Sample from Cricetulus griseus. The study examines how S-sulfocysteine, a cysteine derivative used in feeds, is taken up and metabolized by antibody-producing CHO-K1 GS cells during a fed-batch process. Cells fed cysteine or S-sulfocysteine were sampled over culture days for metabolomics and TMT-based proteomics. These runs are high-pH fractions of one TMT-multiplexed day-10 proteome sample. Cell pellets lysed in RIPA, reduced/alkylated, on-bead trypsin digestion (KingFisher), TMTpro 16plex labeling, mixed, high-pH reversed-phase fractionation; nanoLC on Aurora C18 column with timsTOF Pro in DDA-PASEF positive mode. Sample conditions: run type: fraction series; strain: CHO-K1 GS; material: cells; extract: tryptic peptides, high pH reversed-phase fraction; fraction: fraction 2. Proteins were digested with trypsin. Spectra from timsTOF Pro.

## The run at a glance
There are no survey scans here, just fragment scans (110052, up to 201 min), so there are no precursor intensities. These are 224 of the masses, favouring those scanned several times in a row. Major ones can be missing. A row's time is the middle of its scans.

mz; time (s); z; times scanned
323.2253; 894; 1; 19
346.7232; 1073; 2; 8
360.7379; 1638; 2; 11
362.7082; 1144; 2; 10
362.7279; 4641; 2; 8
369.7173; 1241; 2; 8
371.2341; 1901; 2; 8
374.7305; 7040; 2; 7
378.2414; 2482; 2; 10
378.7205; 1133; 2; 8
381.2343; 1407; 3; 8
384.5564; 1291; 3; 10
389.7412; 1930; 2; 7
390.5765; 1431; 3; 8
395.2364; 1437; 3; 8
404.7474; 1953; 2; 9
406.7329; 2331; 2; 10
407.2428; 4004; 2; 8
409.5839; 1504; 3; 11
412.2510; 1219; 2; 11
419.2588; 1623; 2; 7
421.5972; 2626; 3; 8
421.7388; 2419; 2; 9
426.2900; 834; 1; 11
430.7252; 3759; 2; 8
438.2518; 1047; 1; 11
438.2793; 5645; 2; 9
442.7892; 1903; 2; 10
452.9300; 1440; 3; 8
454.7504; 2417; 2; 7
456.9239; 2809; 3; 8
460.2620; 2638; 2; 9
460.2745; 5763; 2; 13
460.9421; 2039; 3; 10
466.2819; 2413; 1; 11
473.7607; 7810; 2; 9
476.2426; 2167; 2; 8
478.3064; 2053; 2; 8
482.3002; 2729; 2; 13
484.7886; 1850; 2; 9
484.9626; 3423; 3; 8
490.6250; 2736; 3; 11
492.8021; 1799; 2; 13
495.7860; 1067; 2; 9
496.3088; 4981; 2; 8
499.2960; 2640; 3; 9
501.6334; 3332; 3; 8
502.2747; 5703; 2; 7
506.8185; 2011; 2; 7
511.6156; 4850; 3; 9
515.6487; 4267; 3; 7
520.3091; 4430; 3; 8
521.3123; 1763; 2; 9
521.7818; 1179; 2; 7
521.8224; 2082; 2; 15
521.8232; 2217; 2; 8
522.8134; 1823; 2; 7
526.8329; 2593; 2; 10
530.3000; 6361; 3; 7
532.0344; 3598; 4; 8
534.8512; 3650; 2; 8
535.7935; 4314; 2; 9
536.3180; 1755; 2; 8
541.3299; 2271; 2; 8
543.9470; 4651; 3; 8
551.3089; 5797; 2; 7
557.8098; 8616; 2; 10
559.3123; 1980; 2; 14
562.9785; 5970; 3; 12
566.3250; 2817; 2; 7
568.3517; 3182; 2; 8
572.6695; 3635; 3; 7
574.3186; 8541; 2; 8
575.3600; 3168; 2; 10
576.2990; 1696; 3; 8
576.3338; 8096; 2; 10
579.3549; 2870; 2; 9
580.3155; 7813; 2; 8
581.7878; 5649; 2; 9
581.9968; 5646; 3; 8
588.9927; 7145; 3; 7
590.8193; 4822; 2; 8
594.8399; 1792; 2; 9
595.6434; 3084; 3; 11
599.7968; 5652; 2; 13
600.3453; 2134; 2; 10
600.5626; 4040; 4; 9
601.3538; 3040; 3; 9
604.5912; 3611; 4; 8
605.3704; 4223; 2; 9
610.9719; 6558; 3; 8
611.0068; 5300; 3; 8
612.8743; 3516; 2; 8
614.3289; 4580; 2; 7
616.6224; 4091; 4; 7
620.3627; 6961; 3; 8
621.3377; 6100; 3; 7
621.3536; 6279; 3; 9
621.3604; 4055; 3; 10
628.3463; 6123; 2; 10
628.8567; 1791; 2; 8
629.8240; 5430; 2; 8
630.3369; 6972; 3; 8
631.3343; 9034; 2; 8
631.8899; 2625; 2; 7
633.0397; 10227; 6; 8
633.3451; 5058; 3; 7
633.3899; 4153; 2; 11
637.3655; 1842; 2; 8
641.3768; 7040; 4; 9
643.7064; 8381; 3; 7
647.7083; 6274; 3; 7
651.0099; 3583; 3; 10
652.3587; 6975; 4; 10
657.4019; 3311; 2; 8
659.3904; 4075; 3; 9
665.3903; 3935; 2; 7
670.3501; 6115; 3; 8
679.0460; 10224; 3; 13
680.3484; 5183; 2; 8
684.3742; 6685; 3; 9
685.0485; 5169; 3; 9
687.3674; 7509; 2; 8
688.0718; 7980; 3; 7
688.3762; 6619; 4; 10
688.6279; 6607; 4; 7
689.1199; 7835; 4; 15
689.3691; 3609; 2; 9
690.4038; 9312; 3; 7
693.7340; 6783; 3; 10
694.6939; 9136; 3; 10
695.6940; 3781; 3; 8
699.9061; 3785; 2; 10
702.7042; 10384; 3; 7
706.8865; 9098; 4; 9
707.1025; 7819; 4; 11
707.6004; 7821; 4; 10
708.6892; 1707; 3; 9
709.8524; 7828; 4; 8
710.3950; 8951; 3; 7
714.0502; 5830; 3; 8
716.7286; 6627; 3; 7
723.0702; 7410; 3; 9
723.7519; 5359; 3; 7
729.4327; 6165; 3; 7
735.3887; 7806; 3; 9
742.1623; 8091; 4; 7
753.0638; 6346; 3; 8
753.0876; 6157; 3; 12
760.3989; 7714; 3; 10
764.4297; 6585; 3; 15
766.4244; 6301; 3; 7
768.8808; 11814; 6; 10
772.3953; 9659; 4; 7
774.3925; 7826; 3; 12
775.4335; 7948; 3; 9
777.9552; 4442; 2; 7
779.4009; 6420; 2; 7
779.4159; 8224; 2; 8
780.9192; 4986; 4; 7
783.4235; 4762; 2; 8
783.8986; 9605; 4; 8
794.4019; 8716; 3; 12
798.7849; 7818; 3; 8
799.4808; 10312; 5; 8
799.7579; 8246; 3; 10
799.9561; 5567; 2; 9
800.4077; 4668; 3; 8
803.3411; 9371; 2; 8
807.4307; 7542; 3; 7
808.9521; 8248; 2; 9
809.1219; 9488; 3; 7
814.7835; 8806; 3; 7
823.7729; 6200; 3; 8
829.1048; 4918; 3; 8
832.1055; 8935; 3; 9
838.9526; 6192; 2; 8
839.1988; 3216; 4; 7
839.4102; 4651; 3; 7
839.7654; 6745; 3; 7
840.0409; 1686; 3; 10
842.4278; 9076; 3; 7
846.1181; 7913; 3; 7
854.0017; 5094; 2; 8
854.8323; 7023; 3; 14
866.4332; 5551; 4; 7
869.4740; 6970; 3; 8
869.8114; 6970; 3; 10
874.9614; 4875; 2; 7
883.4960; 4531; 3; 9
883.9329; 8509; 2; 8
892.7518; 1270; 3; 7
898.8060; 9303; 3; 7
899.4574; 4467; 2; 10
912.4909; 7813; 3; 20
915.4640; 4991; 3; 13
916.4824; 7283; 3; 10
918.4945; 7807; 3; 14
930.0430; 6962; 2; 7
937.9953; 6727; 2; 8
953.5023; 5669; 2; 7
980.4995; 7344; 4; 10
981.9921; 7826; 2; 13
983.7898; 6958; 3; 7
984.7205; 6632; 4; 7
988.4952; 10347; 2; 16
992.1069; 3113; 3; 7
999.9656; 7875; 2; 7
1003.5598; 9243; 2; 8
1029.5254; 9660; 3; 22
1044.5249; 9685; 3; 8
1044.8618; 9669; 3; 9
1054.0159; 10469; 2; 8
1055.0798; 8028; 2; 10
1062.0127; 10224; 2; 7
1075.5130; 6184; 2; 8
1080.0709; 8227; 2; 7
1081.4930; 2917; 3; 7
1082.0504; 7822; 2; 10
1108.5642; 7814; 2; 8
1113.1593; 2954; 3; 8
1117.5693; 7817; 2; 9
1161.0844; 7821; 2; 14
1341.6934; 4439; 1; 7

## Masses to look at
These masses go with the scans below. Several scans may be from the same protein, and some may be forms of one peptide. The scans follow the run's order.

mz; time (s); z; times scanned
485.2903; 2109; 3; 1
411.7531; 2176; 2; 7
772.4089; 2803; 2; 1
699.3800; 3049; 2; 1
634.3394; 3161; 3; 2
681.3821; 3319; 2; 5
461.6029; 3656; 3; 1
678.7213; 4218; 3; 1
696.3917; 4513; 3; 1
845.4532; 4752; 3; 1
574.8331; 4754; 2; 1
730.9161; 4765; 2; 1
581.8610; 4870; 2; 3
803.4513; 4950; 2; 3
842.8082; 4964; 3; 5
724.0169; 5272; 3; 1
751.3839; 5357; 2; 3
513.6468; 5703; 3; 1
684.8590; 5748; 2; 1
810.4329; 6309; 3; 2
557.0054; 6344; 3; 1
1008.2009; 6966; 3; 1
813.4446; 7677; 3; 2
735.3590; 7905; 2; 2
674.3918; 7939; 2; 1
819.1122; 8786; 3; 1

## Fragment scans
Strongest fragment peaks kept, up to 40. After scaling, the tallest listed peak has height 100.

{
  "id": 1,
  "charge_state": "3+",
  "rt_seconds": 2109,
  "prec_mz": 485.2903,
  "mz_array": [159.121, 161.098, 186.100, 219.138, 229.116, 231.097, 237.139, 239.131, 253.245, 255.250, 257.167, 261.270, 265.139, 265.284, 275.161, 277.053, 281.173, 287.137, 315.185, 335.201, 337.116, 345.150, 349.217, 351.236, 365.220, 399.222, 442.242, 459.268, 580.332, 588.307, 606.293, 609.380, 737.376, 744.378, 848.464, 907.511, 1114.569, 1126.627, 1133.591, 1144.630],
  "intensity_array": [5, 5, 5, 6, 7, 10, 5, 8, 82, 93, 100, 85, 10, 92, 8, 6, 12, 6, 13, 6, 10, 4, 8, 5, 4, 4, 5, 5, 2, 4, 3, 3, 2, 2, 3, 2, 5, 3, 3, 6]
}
Identified fragments: y(4)-NH3 at 442.242; y(4) at 459.268; y(5) at 588.307
Candidate: (+304.21)-K(+304.21)EEGQVR (prob. 65%)
Protein: mRNA export factor GLE1 (Gle1, A0A8C2N7I1), if the peptide is right

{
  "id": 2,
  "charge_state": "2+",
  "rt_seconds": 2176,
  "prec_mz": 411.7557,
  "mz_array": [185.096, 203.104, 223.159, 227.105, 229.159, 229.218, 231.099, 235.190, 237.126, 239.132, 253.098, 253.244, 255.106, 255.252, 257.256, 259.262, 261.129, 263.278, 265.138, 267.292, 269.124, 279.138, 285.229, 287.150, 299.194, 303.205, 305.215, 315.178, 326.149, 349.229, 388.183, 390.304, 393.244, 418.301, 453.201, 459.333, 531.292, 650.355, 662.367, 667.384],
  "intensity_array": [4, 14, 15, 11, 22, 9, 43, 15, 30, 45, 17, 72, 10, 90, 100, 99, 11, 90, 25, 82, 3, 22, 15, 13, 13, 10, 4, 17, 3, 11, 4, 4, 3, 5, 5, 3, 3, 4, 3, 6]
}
Identified fragments: nothing assigned
Candidate: not identified

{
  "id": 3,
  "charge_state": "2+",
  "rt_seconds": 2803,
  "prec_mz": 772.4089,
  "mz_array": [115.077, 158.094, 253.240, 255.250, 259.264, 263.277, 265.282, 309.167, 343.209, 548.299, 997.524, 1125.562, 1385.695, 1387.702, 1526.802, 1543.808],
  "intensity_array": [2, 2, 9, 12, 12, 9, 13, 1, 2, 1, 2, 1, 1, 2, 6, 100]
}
Identified fragments: y(1)-NH3 at 158.094; b(2) at 548.299; y(11) at 1125.562; p at 1543.808
Candidate: (+304.21)-NEPQNVTGAPGR (prob. 60%)
Protein: small monomeric GTPase (Rab5c, G3HLW5), if the peptide is right

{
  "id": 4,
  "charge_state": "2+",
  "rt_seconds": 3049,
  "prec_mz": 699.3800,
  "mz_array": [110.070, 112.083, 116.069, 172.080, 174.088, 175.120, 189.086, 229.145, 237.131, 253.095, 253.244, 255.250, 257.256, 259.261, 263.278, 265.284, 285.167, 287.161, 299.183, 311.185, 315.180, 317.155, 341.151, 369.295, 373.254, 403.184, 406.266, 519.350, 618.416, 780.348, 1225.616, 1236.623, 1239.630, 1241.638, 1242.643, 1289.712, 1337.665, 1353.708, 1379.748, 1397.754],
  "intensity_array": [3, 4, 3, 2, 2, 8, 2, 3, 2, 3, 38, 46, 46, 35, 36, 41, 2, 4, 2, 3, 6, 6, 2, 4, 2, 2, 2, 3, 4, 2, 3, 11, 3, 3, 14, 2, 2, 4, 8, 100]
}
Identified fragments: y(1) at 175.120; b(1) at 406.266; b(2) at 519.350; b(3) at 618.416; y(7) at 780.348
Candidate: (+304.21)-TLVSNTSESR (prob. 90%)
Protein: tRNA (guanine(6)-N(2))-methyltransferase THUMP3 (Thumpd3, A0A8C2QP91)

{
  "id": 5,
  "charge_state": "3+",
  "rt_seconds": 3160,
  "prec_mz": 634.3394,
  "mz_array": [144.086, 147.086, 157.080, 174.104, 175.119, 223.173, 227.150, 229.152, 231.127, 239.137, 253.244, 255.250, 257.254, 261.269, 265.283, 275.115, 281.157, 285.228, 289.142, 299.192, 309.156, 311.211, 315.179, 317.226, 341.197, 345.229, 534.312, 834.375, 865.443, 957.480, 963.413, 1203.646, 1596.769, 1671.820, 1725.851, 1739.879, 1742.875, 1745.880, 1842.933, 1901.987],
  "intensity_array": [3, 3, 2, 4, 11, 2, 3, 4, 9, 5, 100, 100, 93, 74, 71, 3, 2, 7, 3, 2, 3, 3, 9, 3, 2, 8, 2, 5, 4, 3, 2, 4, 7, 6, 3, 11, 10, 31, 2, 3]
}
Identified fragments: y(1) at 175.119; y(3) at 345.229; b(4)(2+) at 534.312; y(7) at 834.375; y(8) at 963.413; b(9)-NH3 at 1596.769
Candidate: (+304.21)-SK(+304.21)NEAEC(+57.02)EGLR (prob. 90%)
Protein: Protein regulator of cytokinesis 1 isoform X1 (Prc1, A0A9J7FMG0)

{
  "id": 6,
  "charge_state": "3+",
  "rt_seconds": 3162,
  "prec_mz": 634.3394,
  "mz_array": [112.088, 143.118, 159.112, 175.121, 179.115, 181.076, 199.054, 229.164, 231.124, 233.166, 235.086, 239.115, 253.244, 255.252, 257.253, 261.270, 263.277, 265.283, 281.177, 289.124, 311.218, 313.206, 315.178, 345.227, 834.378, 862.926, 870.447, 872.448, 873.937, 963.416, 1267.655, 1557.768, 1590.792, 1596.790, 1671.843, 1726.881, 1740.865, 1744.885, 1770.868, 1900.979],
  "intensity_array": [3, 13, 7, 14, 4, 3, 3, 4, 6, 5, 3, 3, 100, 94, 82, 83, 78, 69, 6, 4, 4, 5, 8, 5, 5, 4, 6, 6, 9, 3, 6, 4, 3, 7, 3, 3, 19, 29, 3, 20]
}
Same precursor as scan 5 and at about the same time. The peaks in common include that scan's y(1), y(3), y(7) and y(8).
Identified fragments: Imm-R-NH3 at 112.088; y(1) at 175.121; y(3) at 345.227; y(7) at 834.378; y(8) at 963.416; b(9)-NH3 at 1596.790; b(10) at 1726.881
Candidate: (+304.21)-SK(+304.21)NEAEC(+57.02)EGLR (prob. 90%)
Protein: Protein regulator of cytokinesis 1 isoform X1 (Prc1, A0A9J7FMG0)

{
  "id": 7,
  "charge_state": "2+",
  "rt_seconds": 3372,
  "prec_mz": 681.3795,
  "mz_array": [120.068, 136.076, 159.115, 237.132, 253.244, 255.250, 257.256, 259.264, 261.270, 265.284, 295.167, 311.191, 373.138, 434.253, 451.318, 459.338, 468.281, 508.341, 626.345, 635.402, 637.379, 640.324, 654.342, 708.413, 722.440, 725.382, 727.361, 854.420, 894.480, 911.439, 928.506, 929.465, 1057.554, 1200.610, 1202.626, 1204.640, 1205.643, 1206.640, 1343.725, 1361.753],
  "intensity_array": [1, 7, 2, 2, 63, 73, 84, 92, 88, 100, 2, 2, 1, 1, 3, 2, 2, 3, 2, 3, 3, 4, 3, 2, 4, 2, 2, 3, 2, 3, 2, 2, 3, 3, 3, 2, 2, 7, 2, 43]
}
Identified fragments: Imm-Y at 136.076; b(1) at 434.253; y(1) at 451.318; y(2) at 508.341; a(3) at 626.345; y(3) at 637.379; b(3) at 654.342; y(4) at 708.413; b(4) at 725.382; b(5) at 854.420; b(6) at 911.439; y(6) at 928.506; p at 1361.753
Candidate: (+304.21)-EGYAEGK(+304.21) (prob. 90%)
Protein: peptidylprolyl isomerase (Fkbp7, A0A9J7G6D0)

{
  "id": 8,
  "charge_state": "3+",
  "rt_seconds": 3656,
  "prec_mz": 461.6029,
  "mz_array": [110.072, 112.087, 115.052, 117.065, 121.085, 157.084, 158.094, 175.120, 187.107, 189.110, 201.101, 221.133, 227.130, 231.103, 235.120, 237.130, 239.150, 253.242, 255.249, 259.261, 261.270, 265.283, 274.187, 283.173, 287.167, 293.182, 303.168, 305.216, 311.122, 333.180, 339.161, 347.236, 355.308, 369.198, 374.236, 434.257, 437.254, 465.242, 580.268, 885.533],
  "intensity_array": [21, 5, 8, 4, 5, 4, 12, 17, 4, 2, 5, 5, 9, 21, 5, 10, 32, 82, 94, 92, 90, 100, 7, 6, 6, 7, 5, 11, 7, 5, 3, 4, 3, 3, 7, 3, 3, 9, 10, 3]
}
Identified fragments: nothing assigned
Candidate: not identified

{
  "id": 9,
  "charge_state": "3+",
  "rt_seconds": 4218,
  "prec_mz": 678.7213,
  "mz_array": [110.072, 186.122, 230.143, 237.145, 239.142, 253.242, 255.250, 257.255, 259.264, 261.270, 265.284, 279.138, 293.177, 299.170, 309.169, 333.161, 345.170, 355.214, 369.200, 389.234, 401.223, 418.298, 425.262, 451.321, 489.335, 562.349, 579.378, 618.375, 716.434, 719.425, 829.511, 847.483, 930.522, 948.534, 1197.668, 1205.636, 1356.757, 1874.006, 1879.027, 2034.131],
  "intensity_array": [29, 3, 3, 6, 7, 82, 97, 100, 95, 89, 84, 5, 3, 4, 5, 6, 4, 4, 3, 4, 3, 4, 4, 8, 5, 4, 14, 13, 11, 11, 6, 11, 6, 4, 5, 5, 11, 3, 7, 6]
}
Identified fragments: Imm-H at 110.072; b(1) at 418.298; y(1) at 451.321; b(2) at 489.335; y(2)-NH3 at 562.349; y(2) at 579.378; b(3) at 618.375; y(3) at 716.434; b(4) at 719.425; y(4) at 829.511; b(5) at 847.483; b(6)-H2O at 930.522; b(6) at 948.534; b(8) at 1205.636
Candidate: (+304.21)-LAETQTQELHQK(+304.21) (prob. 99%)
Protein: Diablo IAP-binding mitochondrial protein (H671_4g12199, A0A061IA34)

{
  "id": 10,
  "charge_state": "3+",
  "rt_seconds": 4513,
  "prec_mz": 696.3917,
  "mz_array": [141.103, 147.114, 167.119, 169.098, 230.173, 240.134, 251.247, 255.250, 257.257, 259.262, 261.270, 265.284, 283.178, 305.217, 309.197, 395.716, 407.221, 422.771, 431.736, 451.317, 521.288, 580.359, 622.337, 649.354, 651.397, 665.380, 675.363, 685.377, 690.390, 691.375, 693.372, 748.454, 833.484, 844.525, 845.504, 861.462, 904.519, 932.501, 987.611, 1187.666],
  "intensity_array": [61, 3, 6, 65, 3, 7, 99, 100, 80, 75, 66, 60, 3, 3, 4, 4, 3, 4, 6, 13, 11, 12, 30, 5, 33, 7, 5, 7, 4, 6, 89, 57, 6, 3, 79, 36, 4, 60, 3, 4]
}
Identified fragments: internal APA at 240.134; y(1) at 451.317; b(2) at 521.288; y(2) at 580.359; b(3) at 622.337; y(3) at 651.397; a(4) at 665.380; b(4)-H2O at 675.363; p-H2O(3+) at 690.390; b(4) at 693.372; y(4) at 748.454; y(5) at 845.504; b(6) at 861.462; b(7) at 932.501
Candidate: (+304.21)-SETAPAAPAAAPPAEK(+304.21) (prob. 98%)
Protein: H1.2 linker histone, cluster member (LOC100752904, G3HDU1)

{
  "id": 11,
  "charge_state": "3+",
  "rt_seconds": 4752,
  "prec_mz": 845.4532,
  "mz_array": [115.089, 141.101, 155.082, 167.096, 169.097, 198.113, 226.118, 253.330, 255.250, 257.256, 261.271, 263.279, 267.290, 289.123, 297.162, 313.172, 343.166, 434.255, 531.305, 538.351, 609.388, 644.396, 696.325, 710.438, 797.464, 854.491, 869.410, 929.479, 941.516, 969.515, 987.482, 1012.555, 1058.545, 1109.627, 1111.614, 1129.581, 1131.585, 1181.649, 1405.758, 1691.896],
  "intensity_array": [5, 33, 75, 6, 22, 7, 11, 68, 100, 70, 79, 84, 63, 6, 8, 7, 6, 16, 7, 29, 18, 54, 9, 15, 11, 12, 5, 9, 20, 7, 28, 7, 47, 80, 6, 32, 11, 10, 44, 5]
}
Identified fragments: internal APG at 226.118; b(1) at 434.255; b(2) at 531.305; y(2) at 538.351; y(3) at 609.388; b(3) at 644.396; y(4) at 710.438; y(5) at 797.464; y(6) at 854.491; y(7) at 941.516; y(8) at 1012.555; b(8) at 1058.545; y(9) at 1109.627; b(9) at 1129.581; y(13) at 1405.758
Candidate: (+304.21)-EPLGNDGAAPGAAPASGSTASK(+304.21) (prob. 99%)
Protein: Porphobilinogen deaminase (H671_4g12995, A0A061I1P9)

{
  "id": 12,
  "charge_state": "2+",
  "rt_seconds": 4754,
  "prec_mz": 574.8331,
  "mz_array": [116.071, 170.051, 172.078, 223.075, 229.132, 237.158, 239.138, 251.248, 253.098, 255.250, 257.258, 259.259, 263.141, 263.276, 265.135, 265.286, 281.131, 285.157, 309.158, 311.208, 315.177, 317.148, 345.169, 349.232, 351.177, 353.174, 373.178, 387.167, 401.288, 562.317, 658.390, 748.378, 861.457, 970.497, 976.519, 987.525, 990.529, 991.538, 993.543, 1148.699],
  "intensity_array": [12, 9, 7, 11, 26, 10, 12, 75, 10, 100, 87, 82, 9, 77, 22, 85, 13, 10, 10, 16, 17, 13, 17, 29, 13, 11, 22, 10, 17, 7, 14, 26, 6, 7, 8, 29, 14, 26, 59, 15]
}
Identified fragments: y(3) at 401.288; b(3) at 562.317; y(6) at 658.390; b(5) at 748.378
Candidate: (+304.21)-GEAADLLR (prob. 90%)
Protein: Caveolae associated 1 (Cavin1, G3HLX0)

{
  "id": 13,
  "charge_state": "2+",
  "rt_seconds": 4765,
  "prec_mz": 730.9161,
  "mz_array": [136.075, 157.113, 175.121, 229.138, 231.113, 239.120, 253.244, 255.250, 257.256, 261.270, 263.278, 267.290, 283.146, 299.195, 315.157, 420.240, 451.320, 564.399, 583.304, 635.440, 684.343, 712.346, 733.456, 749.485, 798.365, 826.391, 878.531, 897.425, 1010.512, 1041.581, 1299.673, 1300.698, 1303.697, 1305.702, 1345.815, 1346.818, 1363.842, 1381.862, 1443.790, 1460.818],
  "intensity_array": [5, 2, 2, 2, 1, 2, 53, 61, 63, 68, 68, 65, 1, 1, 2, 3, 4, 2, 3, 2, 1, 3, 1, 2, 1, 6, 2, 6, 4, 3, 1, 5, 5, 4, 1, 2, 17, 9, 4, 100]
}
Identified fragments: Imm-Y at 136.075; b(1) at 420.240; y(1) at 451.320; y(2) at 564.399; b(2) at 583.304; y(3) at 635.440; a(3) at 684.343; b(3) at 712.346; y(4) at 749.485; b(4) at 826.391; y(5) at 878.531; b(5) at 897.425; b(6) at 1010.512; y(6) at 1041.581; p at 1460.818
Candidate: (+304.21)-DYENAIK(+304.21) (prob. 90%)
Protein: Serine/threonine-protein phosphatase (LOC100761879, A0A9J7K1J8)

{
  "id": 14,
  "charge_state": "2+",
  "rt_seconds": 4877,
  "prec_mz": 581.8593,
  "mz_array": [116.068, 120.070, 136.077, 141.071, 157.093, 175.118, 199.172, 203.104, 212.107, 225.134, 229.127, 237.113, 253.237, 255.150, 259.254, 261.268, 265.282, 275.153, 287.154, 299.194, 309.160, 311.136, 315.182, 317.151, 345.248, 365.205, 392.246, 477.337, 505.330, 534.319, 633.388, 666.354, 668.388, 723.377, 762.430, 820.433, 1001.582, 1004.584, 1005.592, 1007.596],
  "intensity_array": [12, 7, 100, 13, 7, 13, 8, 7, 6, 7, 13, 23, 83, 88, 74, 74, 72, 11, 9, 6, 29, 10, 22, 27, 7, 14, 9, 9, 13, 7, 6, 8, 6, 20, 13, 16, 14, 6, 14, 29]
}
Identified fragments: y(1) at 175.118; b(2) at 534.319; b(3) at 633.388; b(4) at 762.430
Candidate: (+304.21)-TQVELLR (prob. 75%) or (+304.21)-SGLAELLR (prob. 10%)
Another sequence also explains some of the peaks.
Protein: Protein regulator of cytokinesis 1 isoform X1 (Prc1, A0A9J7FMG0), if the peptide is right

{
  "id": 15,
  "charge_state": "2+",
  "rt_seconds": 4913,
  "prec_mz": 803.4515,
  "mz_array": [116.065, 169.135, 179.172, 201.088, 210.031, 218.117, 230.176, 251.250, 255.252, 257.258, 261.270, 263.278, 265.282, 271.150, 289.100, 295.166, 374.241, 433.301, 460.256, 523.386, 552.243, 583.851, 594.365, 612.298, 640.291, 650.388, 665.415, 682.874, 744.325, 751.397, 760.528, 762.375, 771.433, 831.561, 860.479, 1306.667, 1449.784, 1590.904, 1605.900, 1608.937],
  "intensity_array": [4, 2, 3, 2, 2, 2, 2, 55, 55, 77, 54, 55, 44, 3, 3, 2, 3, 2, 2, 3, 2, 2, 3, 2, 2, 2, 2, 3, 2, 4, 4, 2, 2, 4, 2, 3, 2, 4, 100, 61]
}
Identified fragments: p at 1605.900
Candidate: (+304.21)-TLDYTGEAK(+304.21) (prob. 60%)
Protein: Syntaxin-11 (Stx11, G3H6X5), if the peptide is right

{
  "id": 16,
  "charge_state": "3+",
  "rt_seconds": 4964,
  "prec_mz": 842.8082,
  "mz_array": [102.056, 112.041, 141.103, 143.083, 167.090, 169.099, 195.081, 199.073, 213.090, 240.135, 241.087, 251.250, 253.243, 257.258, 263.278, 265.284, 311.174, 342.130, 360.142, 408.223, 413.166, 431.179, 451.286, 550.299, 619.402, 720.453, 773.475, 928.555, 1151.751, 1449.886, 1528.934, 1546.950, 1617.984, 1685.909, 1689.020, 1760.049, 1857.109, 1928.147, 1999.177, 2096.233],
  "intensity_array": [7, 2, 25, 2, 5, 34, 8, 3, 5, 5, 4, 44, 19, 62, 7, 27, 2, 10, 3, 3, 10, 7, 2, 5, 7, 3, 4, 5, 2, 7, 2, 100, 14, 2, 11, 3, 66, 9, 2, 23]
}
Identified fragments: a(1) at 102.056; internal AP-CO at 141.103; internal AA at 143.083; internal AP at 169.099; internal APA at 240.135; internal APAA at 311.174; b(3)-H2O at 342.130; b(3) at 360.142; internal PAAPA at 408.223; b(4)-H2O at 413.166; b(4) at 431.179; y(3) at 619.402; y(4) at 720.453; y(8) at 1449.886; y(9)-H2O at 1528.934; y(9) at 1546.950; y(10) at 1617.984; y(11) at 1689.020; y(12) at 1760.049; y(13) at 1857.109; y(14) at 1928.147; y(15) at 1999.177; y(16) at 2096.233
Candidate: (+42.01)-SETAPAAPAAAPPAEK(+304.21)TPAK(+304.21) (prob. 99%)
Protein: H1.2 linker histone, cluster member (LOC100752904, G3HDU1)

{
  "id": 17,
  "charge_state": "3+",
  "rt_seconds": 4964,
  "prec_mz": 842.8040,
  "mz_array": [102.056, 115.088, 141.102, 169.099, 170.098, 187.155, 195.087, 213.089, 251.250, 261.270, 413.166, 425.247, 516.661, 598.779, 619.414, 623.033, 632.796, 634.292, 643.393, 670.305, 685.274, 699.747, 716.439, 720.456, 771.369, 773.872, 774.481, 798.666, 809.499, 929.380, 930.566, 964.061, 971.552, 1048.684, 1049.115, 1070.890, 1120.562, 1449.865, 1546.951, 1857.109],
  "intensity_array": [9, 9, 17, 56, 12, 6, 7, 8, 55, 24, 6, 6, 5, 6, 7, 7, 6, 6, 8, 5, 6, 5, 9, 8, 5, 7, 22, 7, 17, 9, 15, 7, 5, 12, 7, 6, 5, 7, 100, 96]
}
Same precursor as scan 16 and at about the same time. Recurring here: that scan's y(3), y(4), y(8), y(9) and y(13).
Identified fragments: a(1) at 102.056; internal AP-CO at 141.102; internal AP at 169.099; b(4)-H2O at 413.166; y(3) at 619.414; b(7) at 670.305; y(8)-H2O(2+) at 716.439; y(4) at 720.456; y(10)(2+) at 809.499; y(8) at 1449.865; y(9) at 1546.951; y(13) at 1857.109
Candidate: (+42.01)-SETAPAAPAAAPPAEK(+304.21)TPAK(+304.21) (prob. 90%)
Protein: H1.2 linker histone, cluster member (LOC100752904, G3HDU1)

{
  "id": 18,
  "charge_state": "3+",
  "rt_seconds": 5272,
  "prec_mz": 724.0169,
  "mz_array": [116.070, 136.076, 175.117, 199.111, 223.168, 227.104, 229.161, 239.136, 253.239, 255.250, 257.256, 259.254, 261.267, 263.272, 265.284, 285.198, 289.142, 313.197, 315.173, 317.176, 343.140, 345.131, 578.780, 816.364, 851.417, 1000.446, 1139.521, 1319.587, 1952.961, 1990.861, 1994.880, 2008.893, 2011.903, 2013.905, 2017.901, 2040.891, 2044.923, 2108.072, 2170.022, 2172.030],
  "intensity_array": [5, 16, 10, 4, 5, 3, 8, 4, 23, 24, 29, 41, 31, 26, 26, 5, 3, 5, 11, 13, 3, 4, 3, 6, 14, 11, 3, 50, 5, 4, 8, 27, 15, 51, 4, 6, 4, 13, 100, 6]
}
Identified fragments: Imm-Y at 136.076; y(1) at 175.117; y(10)(2+) at 578.780; y(7) at 816.364; b(5) at 851.417; y(9) at 1000.446; y(10)-NH3 at 1139.521; y(11) at 1319.587; p at 2170.022
Candidate: (+304.21)-GLC(+57.02)TDYRPSPEGWGDR (prob. 90%)
Protein: Porphobilinogen deaminase (H671_4g12995, A0A061I1P9)

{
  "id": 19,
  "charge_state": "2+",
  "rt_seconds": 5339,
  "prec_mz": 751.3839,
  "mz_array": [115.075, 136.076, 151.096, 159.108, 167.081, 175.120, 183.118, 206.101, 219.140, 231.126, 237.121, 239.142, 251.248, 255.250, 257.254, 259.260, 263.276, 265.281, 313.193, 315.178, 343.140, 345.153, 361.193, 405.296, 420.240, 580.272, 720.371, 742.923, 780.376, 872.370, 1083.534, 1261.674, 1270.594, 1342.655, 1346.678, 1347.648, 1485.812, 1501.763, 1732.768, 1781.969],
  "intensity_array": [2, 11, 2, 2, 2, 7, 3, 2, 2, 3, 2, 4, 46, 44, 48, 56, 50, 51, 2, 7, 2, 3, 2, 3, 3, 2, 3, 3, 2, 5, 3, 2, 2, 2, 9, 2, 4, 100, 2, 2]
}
Identified fragments: Imm-Y at 136.076; y(1) at 175.120; b(1) at 420.240; b(2) at 580.272; b(4) at 872.370; p at 1501.763
Candidate: (+304.21)-DC(+57.02)YEVLGVSR (prob. 90%)
Protein: DnaJ homolog subfamily C member 25 (H671_2g5769, A0A061IEV1)

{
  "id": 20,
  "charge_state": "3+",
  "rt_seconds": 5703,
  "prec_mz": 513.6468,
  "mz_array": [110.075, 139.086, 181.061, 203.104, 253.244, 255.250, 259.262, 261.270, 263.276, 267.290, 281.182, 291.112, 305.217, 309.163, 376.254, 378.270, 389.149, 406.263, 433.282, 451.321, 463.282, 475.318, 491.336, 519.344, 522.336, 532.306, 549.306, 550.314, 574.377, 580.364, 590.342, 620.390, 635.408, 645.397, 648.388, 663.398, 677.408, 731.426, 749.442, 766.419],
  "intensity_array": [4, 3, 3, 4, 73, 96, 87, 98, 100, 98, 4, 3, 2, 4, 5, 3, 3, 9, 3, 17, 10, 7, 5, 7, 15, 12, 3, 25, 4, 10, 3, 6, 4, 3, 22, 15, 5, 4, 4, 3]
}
Identified fragments: intact tag at 305.217; a(1) at 378.270; b(1) at 406.263; y(1) at 451.321; b(2) at 519.344; y(2) at 580.364; a(3) at 620.390; b(3) at 648.388; y(3) at 677.408; b(4)-H2O at 731.426; b(4) at 749.442
Candidate: (+304.21)-TLETLPEK(+304.21) (prob. 90%)
Protein: Porphobilinogen deaminase (H671_4g12995, A0A061I1P9)

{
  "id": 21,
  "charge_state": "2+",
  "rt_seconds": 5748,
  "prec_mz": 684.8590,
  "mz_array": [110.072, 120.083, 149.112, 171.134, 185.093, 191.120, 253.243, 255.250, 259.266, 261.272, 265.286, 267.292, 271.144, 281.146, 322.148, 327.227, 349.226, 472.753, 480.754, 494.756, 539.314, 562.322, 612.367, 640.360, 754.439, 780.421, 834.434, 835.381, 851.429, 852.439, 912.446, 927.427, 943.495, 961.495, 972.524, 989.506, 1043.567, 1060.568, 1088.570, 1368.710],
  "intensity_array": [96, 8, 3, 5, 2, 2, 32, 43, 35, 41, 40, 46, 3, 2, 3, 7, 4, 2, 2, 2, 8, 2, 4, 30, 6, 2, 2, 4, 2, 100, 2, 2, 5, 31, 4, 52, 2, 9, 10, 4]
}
Identified fragments: Imm-H at 110.072; Imm-F at 120.083; y(2) at 281.146; b(2) at 539.314; a(3) at 612.367; b(3) at 640.360; b(5)-H2O at 834.434; b(5) at 852.439; b(6) at 989.506; a(7) at 1060.568; b(7) at 1088.570; p at 1368.710
Candidate: (+304.21)-SFTPDHVVY (prob. 90%)
Protein: Caveolae associated 1 (Cavin1, G3HLX0)

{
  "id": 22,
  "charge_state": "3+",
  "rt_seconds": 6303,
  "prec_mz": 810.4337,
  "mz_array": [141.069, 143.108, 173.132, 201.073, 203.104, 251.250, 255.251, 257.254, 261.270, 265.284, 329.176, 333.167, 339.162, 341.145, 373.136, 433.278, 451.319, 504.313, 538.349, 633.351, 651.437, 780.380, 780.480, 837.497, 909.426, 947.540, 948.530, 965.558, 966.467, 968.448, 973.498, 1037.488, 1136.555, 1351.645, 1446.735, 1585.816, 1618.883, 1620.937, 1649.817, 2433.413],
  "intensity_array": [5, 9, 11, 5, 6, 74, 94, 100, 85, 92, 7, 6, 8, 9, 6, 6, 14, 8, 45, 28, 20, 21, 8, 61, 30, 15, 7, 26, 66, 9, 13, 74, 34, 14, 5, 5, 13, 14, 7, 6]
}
Identified fragments: b(1) at 433.278; y(1) at 451.319; b(2) at 504.313; y(2) at 538.349; b(3) at 633.351; y(3) at 651.437; b(4) at 780.380; y(4) at 780.480; y(5) at 837.497; b(5) at 909.426; y(6)-H2O at 947.540; y(6)-NH3 at 948.530; y(6) at 965.558; b(6) at 966.467; b(7) at 1037.488; b(8) at 1136.555; b(10) at 1351.645; b(11)-H2O at 1446.735; b(13)-CH4SO at 1585.816; b(13) at 1649.817
Candidate: (+304.21)-QAEM(+15.99)EGAVQSIQGELSK(+304.21) (prob. 99%)
Protein: Caveolae associated 1 (Cavin1, G3HLX0)

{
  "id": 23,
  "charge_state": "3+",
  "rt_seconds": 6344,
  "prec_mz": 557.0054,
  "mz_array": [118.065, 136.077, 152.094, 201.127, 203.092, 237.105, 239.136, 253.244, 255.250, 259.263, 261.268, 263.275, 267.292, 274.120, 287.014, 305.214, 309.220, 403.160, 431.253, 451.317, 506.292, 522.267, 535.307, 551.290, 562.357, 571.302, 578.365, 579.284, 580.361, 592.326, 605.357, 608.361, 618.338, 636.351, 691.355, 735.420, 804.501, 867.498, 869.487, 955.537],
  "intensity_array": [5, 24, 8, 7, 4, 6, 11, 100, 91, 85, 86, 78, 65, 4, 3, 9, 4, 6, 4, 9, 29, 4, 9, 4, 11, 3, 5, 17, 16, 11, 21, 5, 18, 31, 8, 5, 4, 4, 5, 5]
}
Identified fragments: intact tag at 305.214; y(1) at 451.317; b(2) at 535.307; y(2) at 580.361; a(3) at 608.361; b(3)-H2O at 618.338; b(3) at 636.351; b(4) at 735.420
Candidate: (+304.21)-ETTVLQLEK(+304.21) (prob. 90%)
Protein: Protein regulator of cytokinesis 1 isoform X1 (Prc1, A0A9J7FMG0)

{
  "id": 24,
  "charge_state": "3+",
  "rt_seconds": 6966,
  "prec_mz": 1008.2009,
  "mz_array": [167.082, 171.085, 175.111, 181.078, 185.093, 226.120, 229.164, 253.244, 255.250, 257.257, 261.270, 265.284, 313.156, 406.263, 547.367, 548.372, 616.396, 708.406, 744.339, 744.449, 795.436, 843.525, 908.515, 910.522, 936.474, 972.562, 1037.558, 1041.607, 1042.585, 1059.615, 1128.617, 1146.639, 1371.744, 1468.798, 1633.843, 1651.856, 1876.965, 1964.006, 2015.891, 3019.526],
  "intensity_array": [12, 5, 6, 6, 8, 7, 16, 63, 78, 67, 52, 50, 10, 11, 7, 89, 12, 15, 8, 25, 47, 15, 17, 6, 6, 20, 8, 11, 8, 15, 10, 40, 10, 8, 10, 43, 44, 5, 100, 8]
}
Identified fragments: internal SP-H2O at 167.082; internal SP at 185.093; internal PQ at 226.120; b(1) at 406.263; y(2) at 548.372; b(3) at 616.396; y(3) at 708.406; b(4) at 744.449; y(4) at 795.436; b(5) at 843.525; y(5) at 908.515; b(6) at 972.562; y(6) at 1037.558; b(7)-H2O at 1041.607; b(7)-NH3 at 1042.585; b(7) at 1059.615; b(8)-H2O at 1128.617; b(8) at 1146.639; b(10) at 1371.744; b(11) at 1468.798; y(12)-H2O at 1633.843; y(12) at 1651.856; y(14) at 1876.965; y(15) at 1964.006
Candidate: (+304.21)-TPIQVESSPQPSLSTEELSC(+57.02)PK(+304.21) (prob. 99%)
Protein: Cell division cycle associated 3 (Cdca3, G3GUP6)

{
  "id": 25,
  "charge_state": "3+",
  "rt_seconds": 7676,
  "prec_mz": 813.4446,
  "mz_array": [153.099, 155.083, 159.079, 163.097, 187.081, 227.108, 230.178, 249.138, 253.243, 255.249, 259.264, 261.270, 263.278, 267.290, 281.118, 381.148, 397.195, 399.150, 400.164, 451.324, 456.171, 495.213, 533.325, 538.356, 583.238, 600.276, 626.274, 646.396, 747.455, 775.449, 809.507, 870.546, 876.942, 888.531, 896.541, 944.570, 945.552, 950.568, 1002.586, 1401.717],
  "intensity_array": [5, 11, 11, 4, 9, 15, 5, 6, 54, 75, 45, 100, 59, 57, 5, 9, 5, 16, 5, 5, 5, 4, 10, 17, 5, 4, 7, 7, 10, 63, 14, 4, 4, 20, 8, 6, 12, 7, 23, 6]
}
Identified fragments: internal PEGD at 399.150; y(1) at 451.324; b(2) at 533.325; y(2) at 538.356; a(4) at 747.455; b(4) at 775.449; y(5) at 809.507; b(5) at 888.531; y(6) at 896.541; b(6) at 945.552; b(7) at 1002.586
Candidate: (+304.21)-DILELGGPEGDAASGTISK(+304.21) (prob. 99%)
Protein: DNA methyltransferase 1-associated protein 1 (H671_2g6239, A0A061II82)

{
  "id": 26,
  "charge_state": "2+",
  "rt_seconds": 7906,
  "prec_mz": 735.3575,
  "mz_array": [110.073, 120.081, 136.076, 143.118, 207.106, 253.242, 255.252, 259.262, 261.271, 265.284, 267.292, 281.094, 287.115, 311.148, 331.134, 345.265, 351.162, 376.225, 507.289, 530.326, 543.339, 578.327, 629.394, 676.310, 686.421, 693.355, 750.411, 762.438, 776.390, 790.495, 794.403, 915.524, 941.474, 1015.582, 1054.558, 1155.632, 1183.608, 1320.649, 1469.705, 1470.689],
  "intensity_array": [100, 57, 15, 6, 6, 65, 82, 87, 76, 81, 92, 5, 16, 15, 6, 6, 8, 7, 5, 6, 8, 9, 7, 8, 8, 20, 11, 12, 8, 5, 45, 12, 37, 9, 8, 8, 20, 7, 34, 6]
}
Identified fragments: Imm-H at 110.073; y(2) at 287.115; b(2) at 578.327; b(6) at 1054.558; b(7) at 1183.608; b(8) at 1320.649; p at 1469.705
Candidate: (+304.21)-C(+57.02)LQNHPEHM (prob. 85%)
Protein: Glycerol-3-phosphate dehydrogenase [NAD(+)] (I79_015584, G3HX67)

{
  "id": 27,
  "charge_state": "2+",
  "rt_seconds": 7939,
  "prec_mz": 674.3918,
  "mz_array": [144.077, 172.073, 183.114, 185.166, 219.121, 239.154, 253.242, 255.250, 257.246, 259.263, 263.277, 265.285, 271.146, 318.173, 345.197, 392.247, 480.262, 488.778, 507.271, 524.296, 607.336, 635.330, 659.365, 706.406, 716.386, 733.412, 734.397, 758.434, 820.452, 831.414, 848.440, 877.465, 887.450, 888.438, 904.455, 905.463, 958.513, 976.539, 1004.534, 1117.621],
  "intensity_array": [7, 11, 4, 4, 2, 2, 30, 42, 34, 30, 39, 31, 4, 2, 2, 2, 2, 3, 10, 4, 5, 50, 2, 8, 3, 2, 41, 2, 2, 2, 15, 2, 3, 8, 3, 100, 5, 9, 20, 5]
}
Identified fragments: internal NG-CO at 144.077; internal NG at 172.073; b(1) at 392.247; b(2) at 507.271; a(3) at 607.336; b(3) at 635.330; a(4) at 706.406; b(4)-H2O at 716.386; b(4) at 734.397; a(5) at 820.452; b(5)-NH3 at 831.414; b(5) at 848.440; a(6) at 877.465; b(6)-H2O at 887.450; b(6)-NH3 at 888.438; b(6) at 905.463; a(7) at 976.539; b(7) at 1004.534; b(8) at 1117.621
Candidate: (+304.21)-SDQVNGVLVL (prob. 99%)
Protein: Caveolae associated 1 (Cavin1, G3HLX0)

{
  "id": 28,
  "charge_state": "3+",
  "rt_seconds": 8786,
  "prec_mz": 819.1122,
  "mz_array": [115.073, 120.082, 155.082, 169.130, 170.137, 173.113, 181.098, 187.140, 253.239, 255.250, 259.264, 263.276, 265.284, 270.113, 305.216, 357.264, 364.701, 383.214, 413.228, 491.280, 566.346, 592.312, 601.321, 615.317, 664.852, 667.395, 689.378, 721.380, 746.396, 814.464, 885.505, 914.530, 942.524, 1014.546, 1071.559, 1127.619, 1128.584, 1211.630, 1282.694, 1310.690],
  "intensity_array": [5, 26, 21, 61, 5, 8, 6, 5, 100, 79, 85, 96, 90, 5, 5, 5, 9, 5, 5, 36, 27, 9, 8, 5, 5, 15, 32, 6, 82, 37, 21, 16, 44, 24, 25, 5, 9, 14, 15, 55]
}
Identified fragments: Imm-F at 120.082; internal GP at 155.082; intact tag at 305.216; b(2) at 491.280; y(2) at 566.346; y(3) at 667.395; b(4) at 689.378; b(5) at 746.396; y(4) at 814.464; y(5) at 885.505; a(7) at 914.530; b(7) at 942.524; y(6) at 1014.546; b(8) at 1071.559; y(7) at 1127.619; b(9) at 1128.584; b(10)-H2O at 1211.630; b(11)-H2O at 1310.690
Candidate: (+304.21)-ADPTGPVEGTVIEAFTDK(+304.21) (prob. 99%)
Protein: Translation initiation factor IF-2, mitochondrial (Mtif2, A0A061IMM1)

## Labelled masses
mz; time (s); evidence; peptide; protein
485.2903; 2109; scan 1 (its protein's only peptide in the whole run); (+304.21)-K(+304.21)EEGQVR (uncertain); Gle1, if the peptide is right (rests on one peptide)
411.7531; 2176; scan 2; unassigned; -
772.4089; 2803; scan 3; (+304.21)-NEPQNVTGAPGR (uncertain); Rab5c, if the peptide is right
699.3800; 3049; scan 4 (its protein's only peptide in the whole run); (+304.21)-TLVSNTSESR; Thumpd3 (rests on one peptide)
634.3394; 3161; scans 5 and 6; (+304.21)-SK(+304.21)NEAEC(+57.02)EGLR; Prc1
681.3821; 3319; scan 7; (+304.21)-EGYAEGK(+304.21); Fkbp7
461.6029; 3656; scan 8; unassigned; -
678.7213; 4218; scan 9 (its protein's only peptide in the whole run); (+304.21)-LAETQTQELHQK(+304.21); Diablo IAP-binding mitochondrial protein (A0A061IA34) (rests on one peptide)
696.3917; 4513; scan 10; (+304.21)-SETAPAAPAAAPPAEK(+304.21); H1.2 linker histone, cluster member (G3HDU1)
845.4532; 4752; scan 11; (+304.21)-EPLGNDGAAPGAAPASGSTASK(+304.21); Porphobilinogen deaminase (A0A061I1P9)
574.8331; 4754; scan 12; (+304.21)-GEAADLLR; Cavin1
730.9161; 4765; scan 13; (+304.21)-DYENAIK(+304.21); Serine/threonine-protein phosphatase (A0A9J7K1J8)
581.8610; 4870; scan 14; (+304.21)-TQVELLR (uncertain); Prc1, if the peptide is right
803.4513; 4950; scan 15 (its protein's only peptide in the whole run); (+304.21)-TLDYTGEAK(+304.21) (uncertain); Stx11, if the peptide is right (rests on one peptide)
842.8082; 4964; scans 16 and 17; (+42.01)-SETAPAAPAAAPPAEK(+304.21)TPAK(+304.21); H1.2 linker histone, cluster member (G3HDU1)
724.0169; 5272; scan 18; (+304.21)-GLC(+57.02)TDYRPSPEGWGDR; Porphobilinogen deaminase (A0A061I1P9)
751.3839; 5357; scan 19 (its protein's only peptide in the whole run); (+304.21)-DC(+57.02)YEVLGVSR; DnaJ homolog subfamily C member 25 (A0A061IEV1) (rests on one peptide)
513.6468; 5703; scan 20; (+304.21)-TLETLPEK(+304.21); Porphobilinogen deaminase (A0A061I1P9)
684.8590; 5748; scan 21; (+304.21)-SFTPDHVVY; Cavin1
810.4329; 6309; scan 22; (+304.21)-QAEM(+15.99)EGAVQSIQGELSK(+304.21); Cavin1
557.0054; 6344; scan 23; (+304.21)-ETTVLQLEK(+304.21); Prc1
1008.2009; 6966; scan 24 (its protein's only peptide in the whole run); (+304.21)-TPIQVESSPQPSLSTEELSC(+57.02)PK(+304.21); Cdca3 (rests on one peptide)
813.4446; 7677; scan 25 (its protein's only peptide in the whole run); (+304.21)-DILELGGPEGDAASGTISK(+304.21); DNA methyltransferase 1-associated protein 1 (A0A061II82) (rests on one peptide)
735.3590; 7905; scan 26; (+304.21)-C(+57.02)LQNHPEHM; Glycerol-3-phosphate dehydrogenase [NAD(+)] (G3HX67)
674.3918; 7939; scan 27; (+304.21)-SDQVNGVLVL; Cavin1
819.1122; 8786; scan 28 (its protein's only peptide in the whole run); (+304.21)-ADPTGPVEGTVIEAFTDK(+304.21); Mtif2 (rests on one peptide)

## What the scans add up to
- Scans 5, 6 and 23: 2 peptides of Protein regulator of cytokinesis 1 isoform X1 (Prc1, A0A9J7FMG0). These scans cover residues 93-101 and 230-240 of its 620 residues. Scan 14 may belong here too.
- Scans 10, 16 and 17: 2 peptides of H1.2 linker histone, cluster member (LOC100752904, G3HDU1). These scans cover residues 2-21 of its 212 residues.
- Scans 11, 18 and 20: 3 peptides of Porphobilinogen deaminase (H671_4g12995, A0A061I1P9). These scans cover residues 20-41, 544-559 and 968-975 of its 1196 residues.
- Scans 12, 21, 22 and 27: 4 peptides of Caveolae associated 1 (Cavin1, G3HLX0). These scans cover residues 48-57, 81-97, 301-309 and 357-364 of its 391 residues.